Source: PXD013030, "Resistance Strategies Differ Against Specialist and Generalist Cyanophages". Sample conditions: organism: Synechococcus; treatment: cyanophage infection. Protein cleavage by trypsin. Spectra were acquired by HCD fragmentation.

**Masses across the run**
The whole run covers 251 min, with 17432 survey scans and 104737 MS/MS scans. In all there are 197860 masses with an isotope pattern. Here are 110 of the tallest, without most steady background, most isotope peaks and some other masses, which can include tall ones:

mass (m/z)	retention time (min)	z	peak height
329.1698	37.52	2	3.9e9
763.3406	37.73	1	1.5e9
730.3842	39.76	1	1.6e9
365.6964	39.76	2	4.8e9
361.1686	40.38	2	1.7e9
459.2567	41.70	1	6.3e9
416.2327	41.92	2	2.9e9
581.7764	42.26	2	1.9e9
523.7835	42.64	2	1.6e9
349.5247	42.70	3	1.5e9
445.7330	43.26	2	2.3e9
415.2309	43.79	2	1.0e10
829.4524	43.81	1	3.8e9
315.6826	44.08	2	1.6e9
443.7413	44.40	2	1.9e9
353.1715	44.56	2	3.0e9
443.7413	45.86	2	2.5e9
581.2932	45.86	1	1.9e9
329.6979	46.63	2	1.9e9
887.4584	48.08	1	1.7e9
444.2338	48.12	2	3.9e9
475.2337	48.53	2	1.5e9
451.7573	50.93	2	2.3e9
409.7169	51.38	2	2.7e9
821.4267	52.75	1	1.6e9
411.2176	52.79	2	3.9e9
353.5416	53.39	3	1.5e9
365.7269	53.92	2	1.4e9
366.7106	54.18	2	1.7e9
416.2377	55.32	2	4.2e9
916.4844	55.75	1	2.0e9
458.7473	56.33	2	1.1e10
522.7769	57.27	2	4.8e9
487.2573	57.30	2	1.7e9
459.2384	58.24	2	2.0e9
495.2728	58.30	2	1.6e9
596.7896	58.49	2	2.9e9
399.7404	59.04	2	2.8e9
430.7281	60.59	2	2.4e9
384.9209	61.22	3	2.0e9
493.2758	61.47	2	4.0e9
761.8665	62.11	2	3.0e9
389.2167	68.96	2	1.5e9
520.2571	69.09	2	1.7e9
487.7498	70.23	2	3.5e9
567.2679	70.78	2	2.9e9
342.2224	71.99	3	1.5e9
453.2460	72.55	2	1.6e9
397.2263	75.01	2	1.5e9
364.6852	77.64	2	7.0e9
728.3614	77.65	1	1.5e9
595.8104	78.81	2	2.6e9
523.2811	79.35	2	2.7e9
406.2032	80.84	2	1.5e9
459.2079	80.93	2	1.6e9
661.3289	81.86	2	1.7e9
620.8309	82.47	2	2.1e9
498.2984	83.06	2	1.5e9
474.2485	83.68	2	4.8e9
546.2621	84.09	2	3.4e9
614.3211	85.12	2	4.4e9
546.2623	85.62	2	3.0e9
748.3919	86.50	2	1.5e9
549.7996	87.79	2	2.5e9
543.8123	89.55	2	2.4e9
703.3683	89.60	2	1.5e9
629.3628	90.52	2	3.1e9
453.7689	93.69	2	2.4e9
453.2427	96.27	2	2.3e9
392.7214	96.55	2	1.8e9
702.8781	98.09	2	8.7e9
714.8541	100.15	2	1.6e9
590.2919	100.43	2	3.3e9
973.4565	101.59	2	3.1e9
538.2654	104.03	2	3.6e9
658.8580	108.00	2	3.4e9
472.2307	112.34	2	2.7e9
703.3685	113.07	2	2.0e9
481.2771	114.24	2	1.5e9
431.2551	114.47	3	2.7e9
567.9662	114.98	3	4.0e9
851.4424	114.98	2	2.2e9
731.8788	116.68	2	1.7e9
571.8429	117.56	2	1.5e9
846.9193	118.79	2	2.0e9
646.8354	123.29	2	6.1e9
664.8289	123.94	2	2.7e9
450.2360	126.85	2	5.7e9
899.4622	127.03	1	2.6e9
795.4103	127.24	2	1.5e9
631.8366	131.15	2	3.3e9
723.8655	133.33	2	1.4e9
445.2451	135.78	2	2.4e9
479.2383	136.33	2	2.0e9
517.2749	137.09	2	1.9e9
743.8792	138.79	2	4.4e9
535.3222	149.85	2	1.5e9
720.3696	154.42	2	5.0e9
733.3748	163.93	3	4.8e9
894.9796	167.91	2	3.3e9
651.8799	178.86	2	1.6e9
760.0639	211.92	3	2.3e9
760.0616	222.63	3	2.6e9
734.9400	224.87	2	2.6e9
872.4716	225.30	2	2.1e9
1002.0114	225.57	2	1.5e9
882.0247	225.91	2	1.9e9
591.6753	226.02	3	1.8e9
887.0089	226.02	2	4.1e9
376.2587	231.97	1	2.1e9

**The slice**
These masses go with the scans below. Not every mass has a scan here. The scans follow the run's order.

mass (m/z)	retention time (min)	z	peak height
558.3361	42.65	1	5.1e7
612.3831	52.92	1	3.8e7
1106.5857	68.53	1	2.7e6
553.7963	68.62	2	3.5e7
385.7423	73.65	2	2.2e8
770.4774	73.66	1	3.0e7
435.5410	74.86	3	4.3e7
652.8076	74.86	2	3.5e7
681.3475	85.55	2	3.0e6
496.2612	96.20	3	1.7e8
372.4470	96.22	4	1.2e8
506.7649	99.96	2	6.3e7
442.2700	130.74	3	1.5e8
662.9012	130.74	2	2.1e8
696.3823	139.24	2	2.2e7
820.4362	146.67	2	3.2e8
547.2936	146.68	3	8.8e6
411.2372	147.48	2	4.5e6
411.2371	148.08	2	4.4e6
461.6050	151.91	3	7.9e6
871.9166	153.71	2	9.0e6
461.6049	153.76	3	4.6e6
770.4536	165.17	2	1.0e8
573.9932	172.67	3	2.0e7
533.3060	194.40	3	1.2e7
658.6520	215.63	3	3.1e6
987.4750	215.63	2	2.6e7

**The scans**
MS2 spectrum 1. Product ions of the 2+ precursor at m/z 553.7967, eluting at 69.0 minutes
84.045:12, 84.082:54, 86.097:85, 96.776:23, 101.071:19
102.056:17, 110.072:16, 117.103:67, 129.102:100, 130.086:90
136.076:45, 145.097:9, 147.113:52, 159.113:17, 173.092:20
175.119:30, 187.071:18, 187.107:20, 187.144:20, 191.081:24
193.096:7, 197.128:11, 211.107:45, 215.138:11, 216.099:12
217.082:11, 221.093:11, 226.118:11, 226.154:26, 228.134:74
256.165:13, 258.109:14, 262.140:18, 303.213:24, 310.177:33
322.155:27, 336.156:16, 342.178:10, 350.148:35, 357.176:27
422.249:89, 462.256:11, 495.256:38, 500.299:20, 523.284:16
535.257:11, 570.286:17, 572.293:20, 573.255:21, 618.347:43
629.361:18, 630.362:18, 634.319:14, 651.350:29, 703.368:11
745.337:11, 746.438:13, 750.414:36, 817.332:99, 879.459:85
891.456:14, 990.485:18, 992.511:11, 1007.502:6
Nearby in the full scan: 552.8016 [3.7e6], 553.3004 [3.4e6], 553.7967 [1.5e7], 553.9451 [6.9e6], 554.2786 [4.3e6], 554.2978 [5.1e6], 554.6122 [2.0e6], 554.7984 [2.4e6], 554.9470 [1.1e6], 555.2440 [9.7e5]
Top hit: VQEVQNVYK
Match confidence: 99%
Ion assignments:
y1-H2O: 129.102
y1-NH3: 130.086
y7: 879.459
b2: 228.134
imm. K-NH3: 84.082
y1: 147.113
imm. Y: 136.076
b2-NH3: 211.107
y8-H2O²⁺: 495.256
y6: 750.414
y2: 310.177
y5: 651.350
b3: 357.176
imm. Q: 101.071
y8-NH3: 990.485
y4²⁺: 262.140
imm. E: 102.056
y4: 523.284
y5-NH3: 634.319
imm. E-H2O: 84.045
internal VQN: 342.178
y8: 1007.502

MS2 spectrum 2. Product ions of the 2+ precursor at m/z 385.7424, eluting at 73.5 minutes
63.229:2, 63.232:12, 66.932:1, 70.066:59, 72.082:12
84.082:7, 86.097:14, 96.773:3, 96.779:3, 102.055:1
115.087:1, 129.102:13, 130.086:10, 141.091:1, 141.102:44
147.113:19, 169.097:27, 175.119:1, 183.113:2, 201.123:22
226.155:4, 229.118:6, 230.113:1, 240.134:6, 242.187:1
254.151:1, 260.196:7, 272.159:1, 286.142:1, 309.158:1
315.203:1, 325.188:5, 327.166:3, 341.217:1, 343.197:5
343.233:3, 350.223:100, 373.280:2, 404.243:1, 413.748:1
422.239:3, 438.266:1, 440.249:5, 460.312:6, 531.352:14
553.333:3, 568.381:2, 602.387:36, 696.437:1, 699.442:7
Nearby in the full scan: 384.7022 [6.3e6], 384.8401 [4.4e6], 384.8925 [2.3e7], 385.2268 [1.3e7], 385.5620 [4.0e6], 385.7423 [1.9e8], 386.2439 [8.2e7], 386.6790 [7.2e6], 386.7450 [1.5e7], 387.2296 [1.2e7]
Top hit: APATVLAK
Match confidence: 99%
Ion assignments:
y7²⁺: 350.223
imm. P: 70.066
a2: 141.102
y6: 602.387
b2: 169.097
y2-NH3: 201.123
y1: 147.113
y5: 531.352
imm. L/I: 86.097
y1-H2O: 129.102
imm. V: 72.082
y1-NH3: 130.086
imm. K-NH3: 84.082
y7: 699.442
b3: 240.134
b5: 440.249
b5-H2O: 422.239
b6: 553.333
internal ATV: 272.159
internal ATV-H2O: 254.151
y7-H2O²⁺: 341.217

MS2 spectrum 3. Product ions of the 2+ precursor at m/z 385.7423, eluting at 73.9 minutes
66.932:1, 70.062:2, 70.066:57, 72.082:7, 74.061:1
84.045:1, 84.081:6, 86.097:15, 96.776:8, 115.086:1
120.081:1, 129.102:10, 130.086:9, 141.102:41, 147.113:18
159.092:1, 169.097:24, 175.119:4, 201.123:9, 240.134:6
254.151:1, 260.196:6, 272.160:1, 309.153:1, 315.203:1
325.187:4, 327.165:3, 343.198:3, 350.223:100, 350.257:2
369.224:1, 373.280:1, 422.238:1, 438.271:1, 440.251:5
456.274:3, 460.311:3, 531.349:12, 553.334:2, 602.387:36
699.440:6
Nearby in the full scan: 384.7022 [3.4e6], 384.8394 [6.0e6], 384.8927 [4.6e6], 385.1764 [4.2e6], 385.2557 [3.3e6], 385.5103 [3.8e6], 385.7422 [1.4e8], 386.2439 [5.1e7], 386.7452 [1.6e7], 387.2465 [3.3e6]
Same precursor as scan 2 and at about the same time. Recurring here: that scan's b3, b5, b6, y1, y5, y6, y7 and y7²⁺.
Top hit: APATVLAK
Match confidence: 99%
Ion assignments:
y7²⁺: 350.223
imm. P: 70.066
a2: 141.102
y6: 602.387
b2: 169.097
y1: 147.113
imm. L/I: 86.097
y5: 531.349
y1-H2O: 129.102
y2-NH3: 201.123
y1-NH3: 130.086
imm. V: 72.082
imm. K-NH3: 84.081
y7: 699.440
b3: 240.134
b5: 440.251
b6: 553.334
b5-H2O: 422.238
internal ATV: 272.160
imm. T: 74.061
internal ATV-H2O: 254.151

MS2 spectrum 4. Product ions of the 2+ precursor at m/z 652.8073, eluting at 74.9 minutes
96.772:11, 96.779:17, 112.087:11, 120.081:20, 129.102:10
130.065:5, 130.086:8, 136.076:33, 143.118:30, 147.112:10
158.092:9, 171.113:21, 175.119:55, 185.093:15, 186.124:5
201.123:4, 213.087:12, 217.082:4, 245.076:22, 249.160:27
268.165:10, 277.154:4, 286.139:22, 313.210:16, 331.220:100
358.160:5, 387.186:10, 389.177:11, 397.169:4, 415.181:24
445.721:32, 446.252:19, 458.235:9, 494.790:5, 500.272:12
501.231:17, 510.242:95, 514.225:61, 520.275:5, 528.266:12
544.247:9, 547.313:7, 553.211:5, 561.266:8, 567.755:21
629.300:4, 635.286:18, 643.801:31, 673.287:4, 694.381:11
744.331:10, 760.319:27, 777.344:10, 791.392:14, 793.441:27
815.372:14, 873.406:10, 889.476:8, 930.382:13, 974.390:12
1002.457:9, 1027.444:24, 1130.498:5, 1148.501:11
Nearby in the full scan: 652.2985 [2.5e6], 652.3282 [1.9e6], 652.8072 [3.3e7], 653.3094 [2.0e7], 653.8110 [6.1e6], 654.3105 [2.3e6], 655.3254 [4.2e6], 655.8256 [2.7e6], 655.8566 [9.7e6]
Top hit: GLDELSEDDRR
Match confidence: 99%
Ion assignments:
y2: 331.220
y8²⁺: 510.242
y1: 175.119
y7²⁺: 445.721
precursor-H2O²⁺: 643.801
a2: 143.118
y6-NH3: 760.319
b4: 415.181
b3: 286.139
internal DE: 245.076
b2: 171.113
y9²⁺: 567.755
y3: 446.252
y8-H2O²⁺: 501.231
y2-H2O: 313.210
b5: 528.266
a5: 500.272
b9: 974.390
imm. R-NH3: 112.087
y6²⁺: 389.177
y7-NH3: 873.406
a4: 387.186
b7: 744.331
y6: 777.344
y8-NH3: 1002.457
y4-NH3: 544.247
y1-NH3: 158.092
y4: 561.266
internal LDE: 358.160
b10: 1130.498
b4-H2O: 397.169
internal LS: 201.123
internal SE: 217.082
y5-NH3: 673.287

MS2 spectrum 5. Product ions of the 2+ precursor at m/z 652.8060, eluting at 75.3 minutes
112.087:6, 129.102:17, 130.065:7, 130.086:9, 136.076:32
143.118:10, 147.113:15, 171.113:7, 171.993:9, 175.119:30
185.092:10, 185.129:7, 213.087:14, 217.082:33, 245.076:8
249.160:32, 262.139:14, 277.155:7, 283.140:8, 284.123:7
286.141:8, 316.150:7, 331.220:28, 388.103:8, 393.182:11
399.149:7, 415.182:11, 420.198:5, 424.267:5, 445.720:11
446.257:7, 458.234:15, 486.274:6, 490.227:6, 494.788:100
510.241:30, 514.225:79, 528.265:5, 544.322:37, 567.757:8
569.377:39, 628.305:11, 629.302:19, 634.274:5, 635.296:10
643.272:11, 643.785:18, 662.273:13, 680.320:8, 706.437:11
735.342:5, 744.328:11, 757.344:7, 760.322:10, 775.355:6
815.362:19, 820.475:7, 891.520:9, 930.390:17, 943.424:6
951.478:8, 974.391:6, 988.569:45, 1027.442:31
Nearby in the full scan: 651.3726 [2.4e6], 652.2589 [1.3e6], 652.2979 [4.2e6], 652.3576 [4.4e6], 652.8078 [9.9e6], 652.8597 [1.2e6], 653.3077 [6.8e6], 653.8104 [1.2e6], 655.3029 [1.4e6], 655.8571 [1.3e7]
The same precursor as scan 4 and at about the same time. Shared peaks include scan 4's b4, b5, b9, y1, y2, y7²⁺, y8²⁺ and y9²⁺.
Top hit: GLDELSEDDRR
Match confidence: 99%
Ion assignments:
y8²⁺: 510.241
y1: 175.119
y2: 331.220
y7²⁺: 445.720
b4: 415.182
y6-NH3: 760.322
a2: 143.118
y9²⁺: 567.757
b3: 286.141
b2: 171.113
imm. R-NH3: 112.087
b9: 974.391
b5: 528.265

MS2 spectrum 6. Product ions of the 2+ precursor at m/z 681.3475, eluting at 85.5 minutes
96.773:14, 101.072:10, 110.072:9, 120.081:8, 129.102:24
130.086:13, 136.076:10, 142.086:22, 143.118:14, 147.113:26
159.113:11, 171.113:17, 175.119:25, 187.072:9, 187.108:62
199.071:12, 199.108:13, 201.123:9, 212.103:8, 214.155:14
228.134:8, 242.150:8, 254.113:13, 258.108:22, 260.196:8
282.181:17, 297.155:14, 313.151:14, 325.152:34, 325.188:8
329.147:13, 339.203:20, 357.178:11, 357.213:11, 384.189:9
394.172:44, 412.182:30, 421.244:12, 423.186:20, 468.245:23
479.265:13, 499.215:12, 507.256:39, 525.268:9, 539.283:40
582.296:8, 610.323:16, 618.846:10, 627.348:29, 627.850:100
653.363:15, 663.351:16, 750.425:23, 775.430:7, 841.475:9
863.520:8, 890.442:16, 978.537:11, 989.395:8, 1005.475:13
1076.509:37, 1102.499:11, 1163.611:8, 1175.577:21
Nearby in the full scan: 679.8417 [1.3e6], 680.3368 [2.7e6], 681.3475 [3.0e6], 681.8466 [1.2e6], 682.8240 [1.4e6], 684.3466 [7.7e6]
Top hit: unidentified

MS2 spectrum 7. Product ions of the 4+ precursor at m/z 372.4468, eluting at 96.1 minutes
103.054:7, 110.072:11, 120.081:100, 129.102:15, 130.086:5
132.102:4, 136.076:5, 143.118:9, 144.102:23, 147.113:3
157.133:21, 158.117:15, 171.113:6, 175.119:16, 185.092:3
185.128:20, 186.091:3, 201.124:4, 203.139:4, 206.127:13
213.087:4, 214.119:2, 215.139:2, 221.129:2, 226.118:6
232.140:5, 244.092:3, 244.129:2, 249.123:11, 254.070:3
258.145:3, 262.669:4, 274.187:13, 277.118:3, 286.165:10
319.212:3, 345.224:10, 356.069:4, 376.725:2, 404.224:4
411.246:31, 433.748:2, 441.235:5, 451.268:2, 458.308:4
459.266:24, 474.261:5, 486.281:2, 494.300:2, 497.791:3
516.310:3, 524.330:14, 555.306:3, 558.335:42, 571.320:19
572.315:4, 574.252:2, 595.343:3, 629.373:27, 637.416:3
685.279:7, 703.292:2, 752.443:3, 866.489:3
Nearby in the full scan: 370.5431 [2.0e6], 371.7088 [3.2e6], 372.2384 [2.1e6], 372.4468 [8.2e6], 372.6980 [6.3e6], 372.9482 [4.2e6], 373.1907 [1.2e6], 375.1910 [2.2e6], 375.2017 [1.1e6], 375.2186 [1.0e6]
Top hit: FETDKNDLLHVR
Match confidence: 99%
Ion assignments:
imm. F: 120.081
y3: 411.246
y1: 175.119
y4: 524.330
y3²⁺: 206.127
y2: 274.187
imm. H: 110.072
a2: 249.123
y10³⁺: 404.224
y4²⁺: 262.669
y9²⁺: 555.306
y5²⁺: 319.212
y7: 866.489
y8²⁺: 497.791
y6: 752.443
b2: 277.118
y5: 637.416
internal DK: 244.129
y7²⁺: 433.748
y6²⁺: 376.725

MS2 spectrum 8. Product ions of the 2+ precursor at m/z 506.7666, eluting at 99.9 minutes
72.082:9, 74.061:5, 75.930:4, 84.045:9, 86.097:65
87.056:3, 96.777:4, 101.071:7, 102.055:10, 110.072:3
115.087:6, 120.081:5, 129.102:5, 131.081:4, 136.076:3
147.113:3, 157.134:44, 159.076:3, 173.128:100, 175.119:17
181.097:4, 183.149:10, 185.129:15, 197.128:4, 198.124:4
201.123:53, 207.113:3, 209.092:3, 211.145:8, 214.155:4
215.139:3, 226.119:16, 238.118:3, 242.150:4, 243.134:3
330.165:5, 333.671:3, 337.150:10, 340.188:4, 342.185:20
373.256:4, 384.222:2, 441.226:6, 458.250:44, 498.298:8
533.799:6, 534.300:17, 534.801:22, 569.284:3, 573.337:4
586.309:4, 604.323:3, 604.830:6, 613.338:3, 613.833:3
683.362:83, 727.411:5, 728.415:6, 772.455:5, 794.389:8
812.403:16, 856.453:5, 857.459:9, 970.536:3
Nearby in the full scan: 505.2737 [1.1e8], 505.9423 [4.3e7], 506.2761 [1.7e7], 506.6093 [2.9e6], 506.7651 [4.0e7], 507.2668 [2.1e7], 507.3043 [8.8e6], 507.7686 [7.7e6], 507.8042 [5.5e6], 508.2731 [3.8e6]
Top hit: no reliable match

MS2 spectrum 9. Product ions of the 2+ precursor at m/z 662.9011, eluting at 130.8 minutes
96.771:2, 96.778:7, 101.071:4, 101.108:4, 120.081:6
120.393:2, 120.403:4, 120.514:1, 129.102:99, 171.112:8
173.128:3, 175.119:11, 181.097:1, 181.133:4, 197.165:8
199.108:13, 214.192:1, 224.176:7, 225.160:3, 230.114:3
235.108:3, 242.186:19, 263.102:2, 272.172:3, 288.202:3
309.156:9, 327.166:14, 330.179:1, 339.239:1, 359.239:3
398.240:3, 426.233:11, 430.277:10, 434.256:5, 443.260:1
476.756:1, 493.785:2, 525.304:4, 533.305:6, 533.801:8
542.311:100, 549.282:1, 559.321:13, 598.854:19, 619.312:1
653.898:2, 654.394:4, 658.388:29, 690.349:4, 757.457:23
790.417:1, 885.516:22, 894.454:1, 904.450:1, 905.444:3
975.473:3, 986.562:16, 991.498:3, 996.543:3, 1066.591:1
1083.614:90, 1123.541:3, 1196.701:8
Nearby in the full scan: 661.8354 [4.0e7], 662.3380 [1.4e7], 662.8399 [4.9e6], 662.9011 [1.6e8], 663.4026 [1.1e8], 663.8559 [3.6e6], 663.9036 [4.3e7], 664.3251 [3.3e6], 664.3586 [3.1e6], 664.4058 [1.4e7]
Top hit: KLPTQVVEAALR
Match confidence: 99%
Ion assignments:
y10²⁺: 542.311
y10: 1083.614
y6: 658.388
y7: 757.457
y8: 885.516
y11²⁺: 598.854
b2: 242.186
y9: 986.562
internal PTQ: 327.166
internal PT: 199.108
y5: 559.321
internal PTQV: 426.233
y1: 175.119
y4: 430.277
internal PTQ-H2O: 309.156
y11: 1196.701
internal PT-CO: 171.112
y10-NH3²⁺: 533.801
b2-H2O: 224.176
y10-H2O²⁺: 533.305
y8-H2O²⁺: 434.256
precursor-NH3²⁺: 654.394
internal PTQVV: 525.304
a1: 101.108
imm. Q: 101.071
b2-NH3: 225.160
internal TQ: 230.114
y2: 288.202
y3: 359.239
precursor-H2O²⁺: 653.898
y9²⁺: 493.785
y8²⁺: 443.260
a2: 214.192
internal PT-H2O: 181.097
y10-NH3: 1066.591
b3: 339.239

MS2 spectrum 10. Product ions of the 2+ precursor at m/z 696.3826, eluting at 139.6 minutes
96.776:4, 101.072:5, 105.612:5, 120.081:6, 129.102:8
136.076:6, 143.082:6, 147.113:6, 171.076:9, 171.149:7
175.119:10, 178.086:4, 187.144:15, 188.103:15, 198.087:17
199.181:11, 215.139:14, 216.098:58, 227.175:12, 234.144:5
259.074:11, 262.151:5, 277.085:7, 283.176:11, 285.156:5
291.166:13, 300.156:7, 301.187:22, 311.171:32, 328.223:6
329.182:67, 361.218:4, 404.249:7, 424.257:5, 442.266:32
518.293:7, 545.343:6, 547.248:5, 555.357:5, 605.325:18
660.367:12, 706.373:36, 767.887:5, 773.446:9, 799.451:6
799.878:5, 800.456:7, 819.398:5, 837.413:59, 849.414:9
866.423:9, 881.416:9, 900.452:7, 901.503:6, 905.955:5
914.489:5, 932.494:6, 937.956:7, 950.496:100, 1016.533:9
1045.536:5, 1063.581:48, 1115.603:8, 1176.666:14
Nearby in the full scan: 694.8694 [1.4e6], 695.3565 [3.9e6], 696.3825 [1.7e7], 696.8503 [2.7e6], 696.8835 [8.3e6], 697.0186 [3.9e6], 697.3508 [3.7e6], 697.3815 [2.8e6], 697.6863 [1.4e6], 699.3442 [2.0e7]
Top hit: NTLLIMTSNIGSK
Match confidence: 50%
Other possibilities: NTLIIMTSNIGSK (confidence 50%)
Ion assignments, assuming the first:
y9: 950.496
b3: 329.182
y8: 837.413
b2: 216.098
y10: 1063.581
y7: 706.373
b4: 442.266
b3-H2O: 311.171
a3: 301.187
y6: 605.325
b2-H2O: 198.087
a2: 188.103
internal TL-CO: 187.144
y11: 1176.666
internal TL: 215.139
y3: 291.166
internal LL: 227.175
internal LL-CO: 199.181
y1-H2O: 129.102
y4: 404.249
y5: 518.293
y1: 147.113
y9-H2O: 932.494
internal TLL: 328.223
internal NIG: 285.156
y8-H2O: 819.398
y2: 234.144
b4-H2O: 424.257

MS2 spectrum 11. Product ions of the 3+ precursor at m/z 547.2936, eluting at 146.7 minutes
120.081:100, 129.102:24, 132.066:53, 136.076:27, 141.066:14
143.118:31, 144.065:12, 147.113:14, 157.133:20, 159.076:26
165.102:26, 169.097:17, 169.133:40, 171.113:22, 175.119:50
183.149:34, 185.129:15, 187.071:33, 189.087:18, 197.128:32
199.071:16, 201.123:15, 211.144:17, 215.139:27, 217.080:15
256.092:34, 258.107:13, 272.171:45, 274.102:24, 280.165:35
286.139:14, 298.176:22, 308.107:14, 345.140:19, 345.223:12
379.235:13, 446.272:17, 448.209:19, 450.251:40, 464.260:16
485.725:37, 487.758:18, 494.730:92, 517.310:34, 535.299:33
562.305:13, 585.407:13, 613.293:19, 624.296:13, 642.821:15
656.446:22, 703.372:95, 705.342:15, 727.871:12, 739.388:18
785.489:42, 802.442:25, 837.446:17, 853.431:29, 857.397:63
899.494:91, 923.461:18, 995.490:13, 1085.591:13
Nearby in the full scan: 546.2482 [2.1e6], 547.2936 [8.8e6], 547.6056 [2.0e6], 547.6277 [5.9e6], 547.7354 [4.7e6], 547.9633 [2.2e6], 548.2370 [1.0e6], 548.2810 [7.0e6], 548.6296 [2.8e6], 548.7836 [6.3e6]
Top hit: DTGAPISVPVGEATLGR
Match confidence: 99%
Ion assignments:
y7: 703.372
y9: 899.494
y1: 175.119
y9²⁺: 450.251
internal PIS-H2O: 280.165
b3-H2O: 256.092
y5: 517.310
y8: 802.442
b3: 274.102
internal PIS: 298.176
b4: 345.140
a2: 189.087
y4: 446.272
b2-H2O: 199.071
b2: 217.080
internal VGE: 286.139
b7-H2O: 624.296
internal GEA: 258.107
y11: 1085.591
y3: 345.223

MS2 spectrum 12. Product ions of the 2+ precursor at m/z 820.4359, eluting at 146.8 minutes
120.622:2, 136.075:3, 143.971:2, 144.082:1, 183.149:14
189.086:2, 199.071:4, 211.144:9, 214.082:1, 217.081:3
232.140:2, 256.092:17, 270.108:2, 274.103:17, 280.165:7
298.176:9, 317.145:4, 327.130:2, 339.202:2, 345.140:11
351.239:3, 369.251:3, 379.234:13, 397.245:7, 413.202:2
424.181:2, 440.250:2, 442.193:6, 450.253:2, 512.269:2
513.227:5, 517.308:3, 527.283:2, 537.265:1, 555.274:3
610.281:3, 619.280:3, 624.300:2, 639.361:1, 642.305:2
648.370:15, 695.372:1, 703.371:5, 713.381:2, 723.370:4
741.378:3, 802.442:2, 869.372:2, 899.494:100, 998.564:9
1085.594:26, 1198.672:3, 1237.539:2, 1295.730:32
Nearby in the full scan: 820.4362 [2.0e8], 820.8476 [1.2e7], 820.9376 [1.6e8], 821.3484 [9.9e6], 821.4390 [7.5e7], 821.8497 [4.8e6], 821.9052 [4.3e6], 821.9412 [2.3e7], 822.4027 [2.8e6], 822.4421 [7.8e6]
Same neutral mass as scan 11, in a different charge state and at about the same time. The peaks in common include that scan's b3, b4, y5, y7, y8, y9, y9²⁺ and y11.
Top hit: DTGAPISVPVGEATLGR
Match confidence: 99%
Ion assignments:
y9: 899.494
y13: 1295.730
y11: 1085.594
b3: 274.103
b3-H2O: 256.092
y13²⁺: 648.370
internal PI-CO: 183.149
b4: 345.140
internal PIS: 298.176
internal PI: 211.144
y10: 998.564
internal PIS-H2O: 280.165
internal PISV: 397.245
b5: 442.193
y7: 703.371
b8-H2O: 723.370
b2-H2O: 199.071
a4: 317.145
b8: 741.378
y12: 1198.672
y5: 517.308
b2: 217.081
b6: 555.274
y9²⁺: 450.253
b5-H2O: 424.181
y2: 232.140
y8: 802.442
b7: 642.305
b7-H2O: 624.300
a6: 527.283
internal GAPI: 339.202
b4-H2O: 327.130
a8: 713.381
a2: 189.086
y13-H2O²⁺: 639.361
b6-H2O: 537.265

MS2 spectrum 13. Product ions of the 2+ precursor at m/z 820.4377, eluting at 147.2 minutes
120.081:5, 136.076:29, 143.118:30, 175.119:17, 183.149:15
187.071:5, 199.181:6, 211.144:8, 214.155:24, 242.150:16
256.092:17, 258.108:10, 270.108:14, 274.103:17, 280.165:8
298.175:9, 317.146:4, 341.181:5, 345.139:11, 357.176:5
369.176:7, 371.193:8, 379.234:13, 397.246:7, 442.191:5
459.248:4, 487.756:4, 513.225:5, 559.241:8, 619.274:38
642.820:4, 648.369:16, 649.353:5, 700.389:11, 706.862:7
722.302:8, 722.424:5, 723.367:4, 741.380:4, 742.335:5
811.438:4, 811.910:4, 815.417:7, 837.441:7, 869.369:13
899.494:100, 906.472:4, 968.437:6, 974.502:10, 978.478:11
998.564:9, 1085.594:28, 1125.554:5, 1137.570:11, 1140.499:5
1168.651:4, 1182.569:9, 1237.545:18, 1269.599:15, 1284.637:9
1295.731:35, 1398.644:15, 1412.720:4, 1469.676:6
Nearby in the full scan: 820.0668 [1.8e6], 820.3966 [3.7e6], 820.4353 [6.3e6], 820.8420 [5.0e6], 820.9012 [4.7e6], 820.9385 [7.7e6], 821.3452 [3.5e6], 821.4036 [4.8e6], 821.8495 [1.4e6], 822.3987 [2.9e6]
The same neutral mass as scan 11, in a different charge state. Shared peaks include scan 11's b3, b4, y1, y9 and y11.
Top hit: DTGAPISVPVGEATLGR
Match confidence: 90%
Ion assignments:
y9: 899.494
y13: 1295.731
y11: 1085.594
b3: 274.103
y1: 175.119
b3-H2O: 256.092
y13²⁺: 648.369
b4: 345.139
internal GEA: 258.108
y10: 998.564
internal PIS: 298.175
internal PIS-H2O: 280.165
internal PISV: 397.246
b5: 442.191
internal VGEA: 357.176
a4: 317.146
b8-H2O: 723.367
b8: 741.380
precursor-H2O²⁺: 811.438

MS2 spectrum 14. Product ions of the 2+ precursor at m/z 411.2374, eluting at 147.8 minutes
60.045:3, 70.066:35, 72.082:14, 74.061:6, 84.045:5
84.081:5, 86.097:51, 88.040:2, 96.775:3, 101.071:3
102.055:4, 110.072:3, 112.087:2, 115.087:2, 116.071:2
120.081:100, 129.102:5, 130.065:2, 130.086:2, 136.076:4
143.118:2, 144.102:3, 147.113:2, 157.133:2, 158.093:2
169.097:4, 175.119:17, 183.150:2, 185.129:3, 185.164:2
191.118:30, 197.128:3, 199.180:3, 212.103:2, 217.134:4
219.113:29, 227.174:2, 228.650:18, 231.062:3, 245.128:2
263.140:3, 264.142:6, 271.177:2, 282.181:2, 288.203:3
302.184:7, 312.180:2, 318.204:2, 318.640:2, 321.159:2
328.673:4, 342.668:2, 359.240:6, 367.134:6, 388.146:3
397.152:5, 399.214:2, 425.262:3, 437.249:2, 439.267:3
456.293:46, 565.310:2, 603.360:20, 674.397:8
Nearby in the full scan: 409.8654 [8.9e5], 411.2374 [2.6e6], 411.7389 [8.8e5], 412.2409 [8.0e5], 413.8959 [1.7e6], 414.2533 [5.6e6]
Top hit: FAFPAIR
Match confidence: 99%
Ion assignments:
imm. F: 120.081
imm. L/I: 86.097
y4: 456.293
imm. P: 70.066
a2: 191.118
b2: 219.113
y5: 603.360
y4²⁺: 228.650
y1: 175.119
y6: 674.397
y5²⁺: 302.184
y3: 359.240
internal PA: 169.097
internal FP-CO: 217.134
y2: 288.203
y4-NH3: 439.267
internal AI: 185.129
y1-NH3: 158.093
internal PAI: 282.181
imm. R-NH3: 112.087
internal AI-CO: 157.133
internal FP: 245.128
y2-NH3: 271.177

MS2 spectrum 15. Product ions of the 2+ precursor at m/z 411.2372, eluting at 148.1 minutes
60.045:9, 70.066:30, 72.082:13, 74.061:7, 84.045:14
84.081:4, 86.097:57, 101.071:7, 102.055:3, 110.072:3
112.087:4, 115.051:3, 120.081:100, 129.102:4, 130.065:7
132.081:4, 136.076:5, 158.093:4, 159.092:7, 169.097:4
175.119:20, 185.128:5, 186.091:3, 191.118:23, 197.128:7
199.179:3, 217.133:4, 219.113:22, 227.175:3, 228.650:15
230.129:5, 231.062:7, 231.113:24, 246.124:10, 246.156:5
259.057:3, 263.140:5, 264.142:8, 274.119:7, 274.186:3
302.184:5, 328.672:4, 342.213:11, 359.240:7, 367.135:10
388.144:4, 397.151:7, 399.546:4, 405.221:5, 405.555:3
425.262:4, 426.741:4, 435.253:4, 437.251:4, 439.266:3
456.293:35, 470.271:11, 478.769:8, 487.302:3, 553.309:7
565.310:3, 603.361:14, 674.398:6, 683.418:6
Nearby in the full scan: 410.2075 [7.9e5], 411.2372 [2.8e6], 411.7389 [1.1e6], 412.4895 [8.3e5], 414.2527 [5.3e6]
The same precursor as scan 14 and at about the same time. Shared peaks include scan 14's b2, y1, y3, y4, y4²⁺, y5, y5²⁺ and y6.
Top hit: FAFPAIR
Match confidence: 99%
Ion assignments:
imm. F: 120.081
imm. L/I: 86.097
y4: 456.293
imm. P: 70.066
a2: 191.118
b2: 219.113
y1: 175.119
y4²⁺: 228.650
y5: 603.361
y3-NH3: 342.213
y3: 359.240
y6: 674.398
y5²⁺: 302.184
internal AI: 185.128
internal PA: 169.097
imm. R-NH3: 112.087
y1-NH3: 158.093
y4-NH3: 439.266

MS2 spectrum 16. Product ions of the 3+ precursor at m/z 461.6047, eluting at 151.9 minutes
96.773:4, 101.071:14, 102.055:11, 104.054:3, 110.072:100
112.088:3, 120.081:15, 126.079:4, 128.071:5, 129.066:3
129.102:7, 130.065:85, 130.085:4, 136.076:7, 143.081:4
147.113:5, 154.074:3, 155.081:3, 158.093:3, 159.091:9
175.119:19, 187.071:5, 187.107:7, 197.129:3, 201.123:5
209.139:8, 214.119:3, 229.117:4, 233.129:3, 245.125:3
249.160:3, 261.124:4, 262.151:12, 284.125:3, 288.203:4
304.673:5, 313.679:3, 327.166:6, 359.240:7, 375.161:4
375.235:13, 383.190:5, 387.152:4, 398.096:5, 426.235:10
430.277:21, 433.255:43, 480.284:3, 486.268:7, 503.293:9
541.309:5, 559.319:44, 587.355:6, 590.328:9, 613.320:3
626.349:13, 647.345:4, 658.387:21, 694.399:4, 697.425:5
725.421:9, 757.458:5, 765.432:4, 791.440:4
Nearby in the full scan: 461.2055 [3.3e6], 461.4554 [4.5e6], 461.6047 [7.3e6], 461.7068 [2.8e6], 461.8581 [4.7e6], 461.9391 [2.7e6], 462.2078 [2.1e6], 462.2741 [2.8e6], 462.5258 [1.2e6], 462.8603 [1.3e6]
Against scan 9, this peptide measures about 58.00 Da heavier. Shared peaks include scan 9's y1, y2, y3, y4, y5, y6 and y7.
Top hit: K[+58.0055]LPTQVVEAALR
Match confidence: 70%
Ion assignments:
y5: 559.319
y6: 658.387
y4: 430.277
y1: 175.119
imm. Q: 101.071
b5: 626.349
imm. E: 102.055
internal PTQV: 426.235
b6: 725.421
y3: 359.240
internal PTQ: 327.166
b5-H2O²⁺: 304.673
y7: 757.458
a6: 697.425
y5-H2O: 541.309
y2: 288.203
b4-H2O: 480.284
y1-NH3: 158.093
b5²⁺: 313.679
imm. R-NH3: 112.088

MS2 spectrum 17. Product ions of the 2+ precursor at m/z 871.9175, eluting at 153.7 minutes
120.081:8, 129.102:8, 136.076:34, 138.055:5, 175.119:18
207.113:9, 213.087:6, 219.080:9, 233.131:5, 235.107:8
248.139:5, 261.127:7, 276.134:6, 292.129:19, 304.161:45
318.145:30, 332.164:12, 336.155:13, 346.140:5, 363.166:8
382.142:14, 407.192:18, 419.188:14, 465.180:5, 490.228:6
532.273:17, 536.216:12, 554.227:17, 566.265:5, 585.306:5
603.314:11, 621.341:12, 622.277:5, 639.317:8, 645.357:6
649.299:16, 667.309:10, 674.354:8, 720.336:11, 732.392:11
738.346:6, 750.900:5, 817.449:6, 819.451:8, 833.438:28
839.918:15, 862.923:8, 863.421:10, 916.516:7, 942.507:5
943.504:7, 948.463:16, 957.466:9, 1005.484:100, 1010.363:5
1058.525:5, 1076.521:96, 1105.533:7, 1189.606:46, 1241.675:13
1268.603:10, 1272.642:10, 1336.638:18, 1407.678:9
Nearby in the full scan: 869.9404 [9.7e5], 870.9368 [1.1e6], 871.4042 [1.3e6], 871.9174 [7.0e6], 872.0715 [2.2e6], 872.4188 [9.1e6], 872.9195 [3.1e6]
Top hit: ATYAM[+15.9949]LAGDTSILDER
Match confidence: 99%
Ion assignments:
y9: 1005.484
y10: 1076.521
y11: 1189.606
y2: 304.161
imm. Y: 136.076
b3-H2O: 318.145
y7: 833.438
y1: 175.119
b4: 407.192
y12: 1336.638
y4: 532.273
b5: 554.227
y8: 948.463
b6-H2O: 649.299
precursor-CH4SO²⁺: 839.918
internal YAM[+15.9949]: 382.142
y3: 419.188
b3: 336.155
internal AM[+15.9949]L: 332.164
b5-H2O: 536.216
y6: 732.392
b7-H2O: 720.336
b6-CH4SO: 603.314
y12-CH4SO: 1272.642
b6: 667.309
internal YA-CO: 207.113
internal AM[+15.9949]: 219.080
y13: 1407.678
internal YA: 235.107
a6: 639.317
b7-CH4SO: 674.354
internal M[+15.9949]L: 261.127
b7: 738.346
b5-CH4SO: 490.228
y5: 645.357
internal M[+15.9949]L-CO: 233.131

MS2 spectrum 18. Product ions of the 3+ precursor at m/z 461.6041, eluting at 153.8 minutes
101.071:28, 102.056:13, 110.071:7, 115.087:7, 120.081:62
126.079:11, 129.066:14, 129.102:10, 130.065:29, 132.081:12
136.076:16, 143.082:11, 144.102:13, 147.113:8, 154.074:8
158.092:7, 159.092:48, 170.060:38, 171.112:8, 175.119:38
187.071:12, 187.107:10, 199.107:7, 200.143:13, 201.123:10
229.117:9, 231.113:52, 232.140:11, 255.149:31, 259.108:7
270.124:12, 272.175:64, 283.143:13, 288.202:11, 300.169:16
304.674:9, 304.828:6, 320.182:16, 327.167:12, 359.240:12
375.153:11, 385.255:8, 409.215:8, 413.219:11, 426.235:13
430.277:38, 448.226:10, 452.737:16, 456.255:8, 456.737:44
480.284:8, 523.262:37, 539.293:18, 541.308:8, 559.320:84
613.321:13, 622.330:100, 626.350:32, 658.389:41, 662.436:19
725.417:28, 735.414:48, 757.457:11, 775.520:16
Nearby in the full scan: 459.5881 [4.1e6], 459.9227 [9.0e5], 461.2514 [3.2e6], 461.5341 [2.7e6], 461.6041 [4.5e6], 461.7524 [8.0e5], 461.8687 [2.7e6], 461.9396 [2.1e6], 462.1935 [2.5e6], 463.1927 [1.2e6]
Against scan 9, the neutral mass is about 58.00 Da heavier. Shared peaks include that scan's y1, y2, y3, y4, y5, y6 and y7.
Top hit: K[+58.0055]LPTQVVEAALR
Match confidence: 70%
Ion assignments:
y5: 559.320
y6: 658.389
y4: 430.277
y1: 175.119
b5: 626.350
imm. Q: 101.071
b6: 725.417
imm. E: 102.056
internal PTQV: 426.235
internal PTQ: 327.167
y3: 359.240
y2: 288.202
y7: 757.457
b5-H2O²⁺: 304.674
y5-H2O: 541.308
b4-H2O: 480.284
y1-NH3: 158.092

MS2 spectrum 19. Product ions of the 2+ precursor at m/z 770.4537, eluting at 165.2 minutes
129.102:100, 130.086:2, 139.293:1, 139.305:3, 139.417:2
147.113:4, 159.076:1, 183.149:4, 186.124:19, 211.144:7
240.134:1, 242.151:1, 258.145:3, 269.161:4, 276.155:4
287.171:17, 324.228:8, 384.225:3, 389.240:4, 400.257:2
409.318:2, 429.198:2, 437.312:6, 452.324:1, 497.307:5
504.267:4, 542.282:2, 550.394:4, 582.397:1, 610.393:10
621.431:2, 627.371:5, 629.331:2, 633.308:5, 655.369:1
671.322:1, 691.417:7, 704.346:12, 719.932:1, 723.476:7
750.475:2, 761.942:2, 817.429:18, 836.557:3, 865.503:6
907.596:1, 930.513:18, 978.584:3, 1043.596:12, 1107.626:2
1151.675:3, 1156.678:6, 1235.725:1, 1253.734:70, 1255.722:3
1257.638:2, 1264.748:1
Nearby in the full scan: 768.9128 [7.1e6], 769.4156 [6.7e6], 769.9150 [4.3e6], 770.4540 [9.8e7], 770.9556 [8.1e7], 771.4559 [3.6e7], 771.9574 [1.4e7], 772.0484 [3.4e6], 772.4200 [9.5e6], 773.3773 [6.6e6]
Top hit: TGKPLLIIAEDIEK
Match confidence: 99%
Ion assignments:
y1-H2O: 129.102
y11: 1253.734
internal GK: 186.124
y7: 817.429
y8: 930.513
b3: 287.171
y6: 704.346
y9: 1043.596
b6: 610.393
internal PLL: 324.228
b7: 723.476
y12²⁺: 691.417
internal PL: 211.144
internal PLLI: 437.312
y10: 1156.678
y11²⁺: 627.371
b5: 497.307
y5: 633.308
y1: 147.113
y3: 389.240
internal PLLII: 550.394
y2: 276.155
internal PL-CO: 183.149
b3-H2O: 269.161
y4: 504.267
y2-H2O: 258.145
b11: 1151.675
b8: 836.557
b4: 384.225
internal IAED: 429.198
y1-NH3: 130.086
internal PLLIIA: 621.431
precursor-NH3²⁺: 761.942
y11-H2O: 1235.725
b12: 1264.748
b2: 159.076
y13²⁺: 719.932
a6: 582.397
b9: 907.596
internal KPLL: 452.324

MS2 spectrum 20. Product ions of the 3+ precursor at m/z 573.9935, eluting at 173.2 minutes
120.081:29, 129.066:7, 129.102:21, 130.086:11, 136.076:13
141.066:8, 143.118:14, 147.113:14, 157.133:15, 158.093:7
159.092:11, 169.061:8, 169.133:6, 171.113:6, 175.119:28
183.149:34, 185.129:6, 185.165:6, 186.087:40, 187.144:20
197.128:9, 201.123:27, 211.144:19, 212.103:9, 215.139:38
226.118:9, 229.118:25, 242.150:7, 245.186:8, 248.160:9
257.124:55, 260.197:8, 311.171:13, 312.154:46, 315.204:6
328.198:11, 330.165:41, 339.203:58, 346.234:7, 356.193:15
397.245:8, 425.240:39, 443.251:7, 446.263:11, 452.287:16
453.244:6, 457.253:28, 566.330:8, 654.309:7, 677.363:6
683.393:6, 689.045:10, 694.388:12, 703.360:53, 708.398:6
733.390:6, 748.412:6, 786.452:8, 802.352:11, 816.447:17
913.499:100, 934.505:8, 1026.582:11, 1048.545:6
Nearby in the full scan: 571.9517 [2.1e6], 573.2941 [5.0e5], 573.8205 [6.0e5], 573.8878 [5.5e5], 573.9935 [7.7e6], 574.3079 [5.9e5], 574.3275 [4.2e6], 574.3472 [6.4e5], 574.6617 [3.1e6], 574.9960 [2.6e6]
Top hit: no peptide assigned

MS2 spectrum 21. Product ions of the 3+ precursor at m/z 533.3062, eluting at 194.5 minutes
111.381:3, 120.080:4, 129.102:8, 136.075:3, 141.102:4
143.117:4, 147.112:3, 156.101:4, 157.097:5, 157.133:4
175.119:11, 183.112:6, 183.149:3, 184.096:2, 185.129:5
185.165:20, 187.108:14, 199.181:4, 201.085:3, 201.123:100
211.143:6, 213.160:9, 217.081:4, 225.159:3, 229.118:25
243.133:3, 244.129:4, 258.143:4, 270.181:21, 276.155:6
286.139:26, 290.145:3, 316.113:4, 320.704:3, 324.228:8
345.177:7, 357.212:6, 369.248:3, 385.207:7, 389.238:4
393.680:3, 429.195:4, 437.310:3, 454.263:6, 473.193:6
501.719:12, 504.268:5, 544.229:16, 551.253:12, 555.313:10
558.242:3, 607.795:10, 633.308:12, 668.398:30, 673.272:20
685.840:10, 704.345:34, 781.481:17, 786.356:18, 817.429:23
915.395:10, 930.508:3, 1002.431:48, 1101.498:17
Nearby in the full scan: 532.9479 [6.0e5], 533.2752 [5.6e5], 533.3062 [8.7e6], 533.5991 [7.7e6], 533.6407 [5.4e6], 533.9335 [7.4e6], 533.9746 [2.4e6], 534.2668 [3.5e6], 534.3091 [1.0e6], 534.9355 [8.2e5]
Against scan 19, this peptide measures about 58.00 Da heavier. The peaks in common include scan 19's y1, y2, y3, y4, y5, y6, y7 and y8. Shifted by that mass: scan 19's b3 to 345.177, b5 to 555.313, b6 to 668.398, b7 to 781.481.
Top hit: TGK[+58.0055]PLLIIAEDIEK
Match confidence: 60%
Ion assignments:
y6: 704.345
b6: 668.398
y7: 817.429
b7: 781.481
y5: 633.308
b5: 555.313
y1-H2O: 129.102
internal PLL: 324.228
b3: 345.177
internal GK[+58.0055]PL: 454.263
y2: 276.155
y4: 504.268
y2-H2O: 258.143
y3: 389.238
internal IAED: 429.195
internal AED: 316.113
y8: 930.508
internal PLLI: 437.310
y1: 147.112

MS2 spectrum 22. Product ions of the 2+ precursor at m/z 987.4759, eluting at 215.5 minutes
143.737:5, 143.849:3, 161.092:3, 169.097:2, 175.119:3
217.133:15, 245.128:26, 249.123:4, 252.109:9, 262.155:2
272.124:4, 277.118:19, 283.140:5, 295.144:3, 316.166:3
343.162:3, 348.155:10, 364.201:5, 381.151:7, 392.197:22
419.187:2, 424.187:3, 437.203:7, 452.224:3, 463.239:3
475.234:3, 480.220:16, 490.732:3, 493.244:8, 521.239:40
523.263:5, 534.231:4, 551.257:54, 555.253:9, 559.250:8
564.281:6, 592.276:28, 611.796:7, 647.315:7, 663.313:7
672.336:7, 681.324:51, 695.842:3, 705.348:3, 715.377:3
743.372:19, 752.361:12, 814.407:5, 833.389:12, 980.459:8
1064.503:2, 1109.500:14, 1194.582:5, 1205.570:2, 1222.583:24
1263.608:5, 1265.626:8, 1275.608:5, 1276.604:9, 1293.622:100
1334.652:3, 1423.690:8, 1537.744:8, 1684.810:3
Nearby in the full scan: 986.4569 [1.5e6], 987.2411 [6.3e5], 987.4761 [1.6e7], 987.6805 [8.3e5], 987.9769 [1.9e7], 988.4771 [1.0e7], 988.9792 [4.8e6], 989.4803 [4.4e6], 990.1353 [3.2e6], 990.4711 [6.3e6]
Top hit: HNEVAPGQFEIAPFFEAA
Match confidence: 99%
Ion assignments:
b12: 1293.622
b5: 551.257
y6: 681.324
internal PFFE: 521.239
internal PFFEA: 592.276
internal PF: 245.128
b11: 1222.583
internal PFF: 392.197
internal FE: 277.118
b4: 480.220
internal PF-CO: 217.133
b10: 1109.500
b8: 833.389
y7: 752.361
internal FEA: 348.155
b10²⁺: 555.253
b12-NH3: 1276.604
b2: 252.109
internal PGQFE: 559.250
y13: 1423.690
b9: 980.459
b14: 1537.744
a12: 1265.626
b12²⁺: 647.315
internal PGQFEI: 672.336
b3: 381.151
y4: 437.203
b11²⁺: 611.796
y6-H2O: 663.313
internal PGQ: 283.140
a5: 523.263
b12-H2O: 1275.608
a11: 1194.582
internal FE-CO: 249.123
y3-H2O: 272.124
b5-NH3: 534.231
b15: 1684.810
internal FFE: 424.187
b9²⁺: 490.732
b13²⁺: 695.842
internal APF: 316.166
y2: 161.092
a4: 452.224
internal NEV: 343.162
internal APFF: 463.239
internal FF: 295.144
internal AP: 169.097
y4-H2O: 419.187

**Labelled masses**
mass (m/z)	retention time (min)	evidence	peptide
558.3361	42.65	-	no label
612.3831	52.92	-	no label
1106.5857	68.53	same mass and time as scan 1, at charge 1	VQEVQNVYK
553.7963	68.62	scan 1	VQEVQNVYK
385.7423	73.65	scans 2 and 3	APATVLAK
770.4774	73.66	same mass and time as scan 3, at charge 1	APATVLAK
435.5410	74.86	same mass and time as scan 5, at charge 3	GLDELSEDDRR
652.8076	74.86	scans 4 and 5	GLDELSEDDRR
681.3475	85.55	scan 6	no label
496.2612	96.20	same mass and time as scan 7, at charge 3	FETDKNDLLHVR
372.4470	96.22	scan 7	FETDKNDLLHVR
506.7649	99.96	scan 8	no label
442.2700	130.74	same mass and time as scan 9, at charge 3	KLPTQVVEAALR
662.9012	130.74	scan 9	KLPTQVVEAALR
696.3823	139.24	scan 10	NTLLIMTSNIGSK (I or L uncertain)
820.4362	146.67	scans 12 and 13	DTGAPISVPVGEATLGR
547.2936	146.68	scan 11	DTGAPISVPVGEATLGR
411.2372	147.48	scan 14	FAFPAIR
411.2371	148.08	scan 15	FAFPAIR
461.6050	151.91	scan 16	K[+58.0055]LPTQVVEAALR (uncertain)
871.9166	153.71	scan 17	ATYAM[+15.9949]LAGDTSILDER
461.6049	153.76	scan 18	K[+58.0055]LPTQVVEAALR (uncertain)
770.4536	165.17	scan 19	TGKPLLIIAEDIEK
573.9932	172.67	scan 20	no label
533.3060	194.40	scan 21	TGK[+58.0055]PLLIIAEDIEK (uncertain)
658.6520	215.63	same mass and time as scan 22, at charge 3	HNEVAPGQFEIAPFFEAA
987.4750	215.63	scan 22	HNEVAPGQFEIAPFFEAA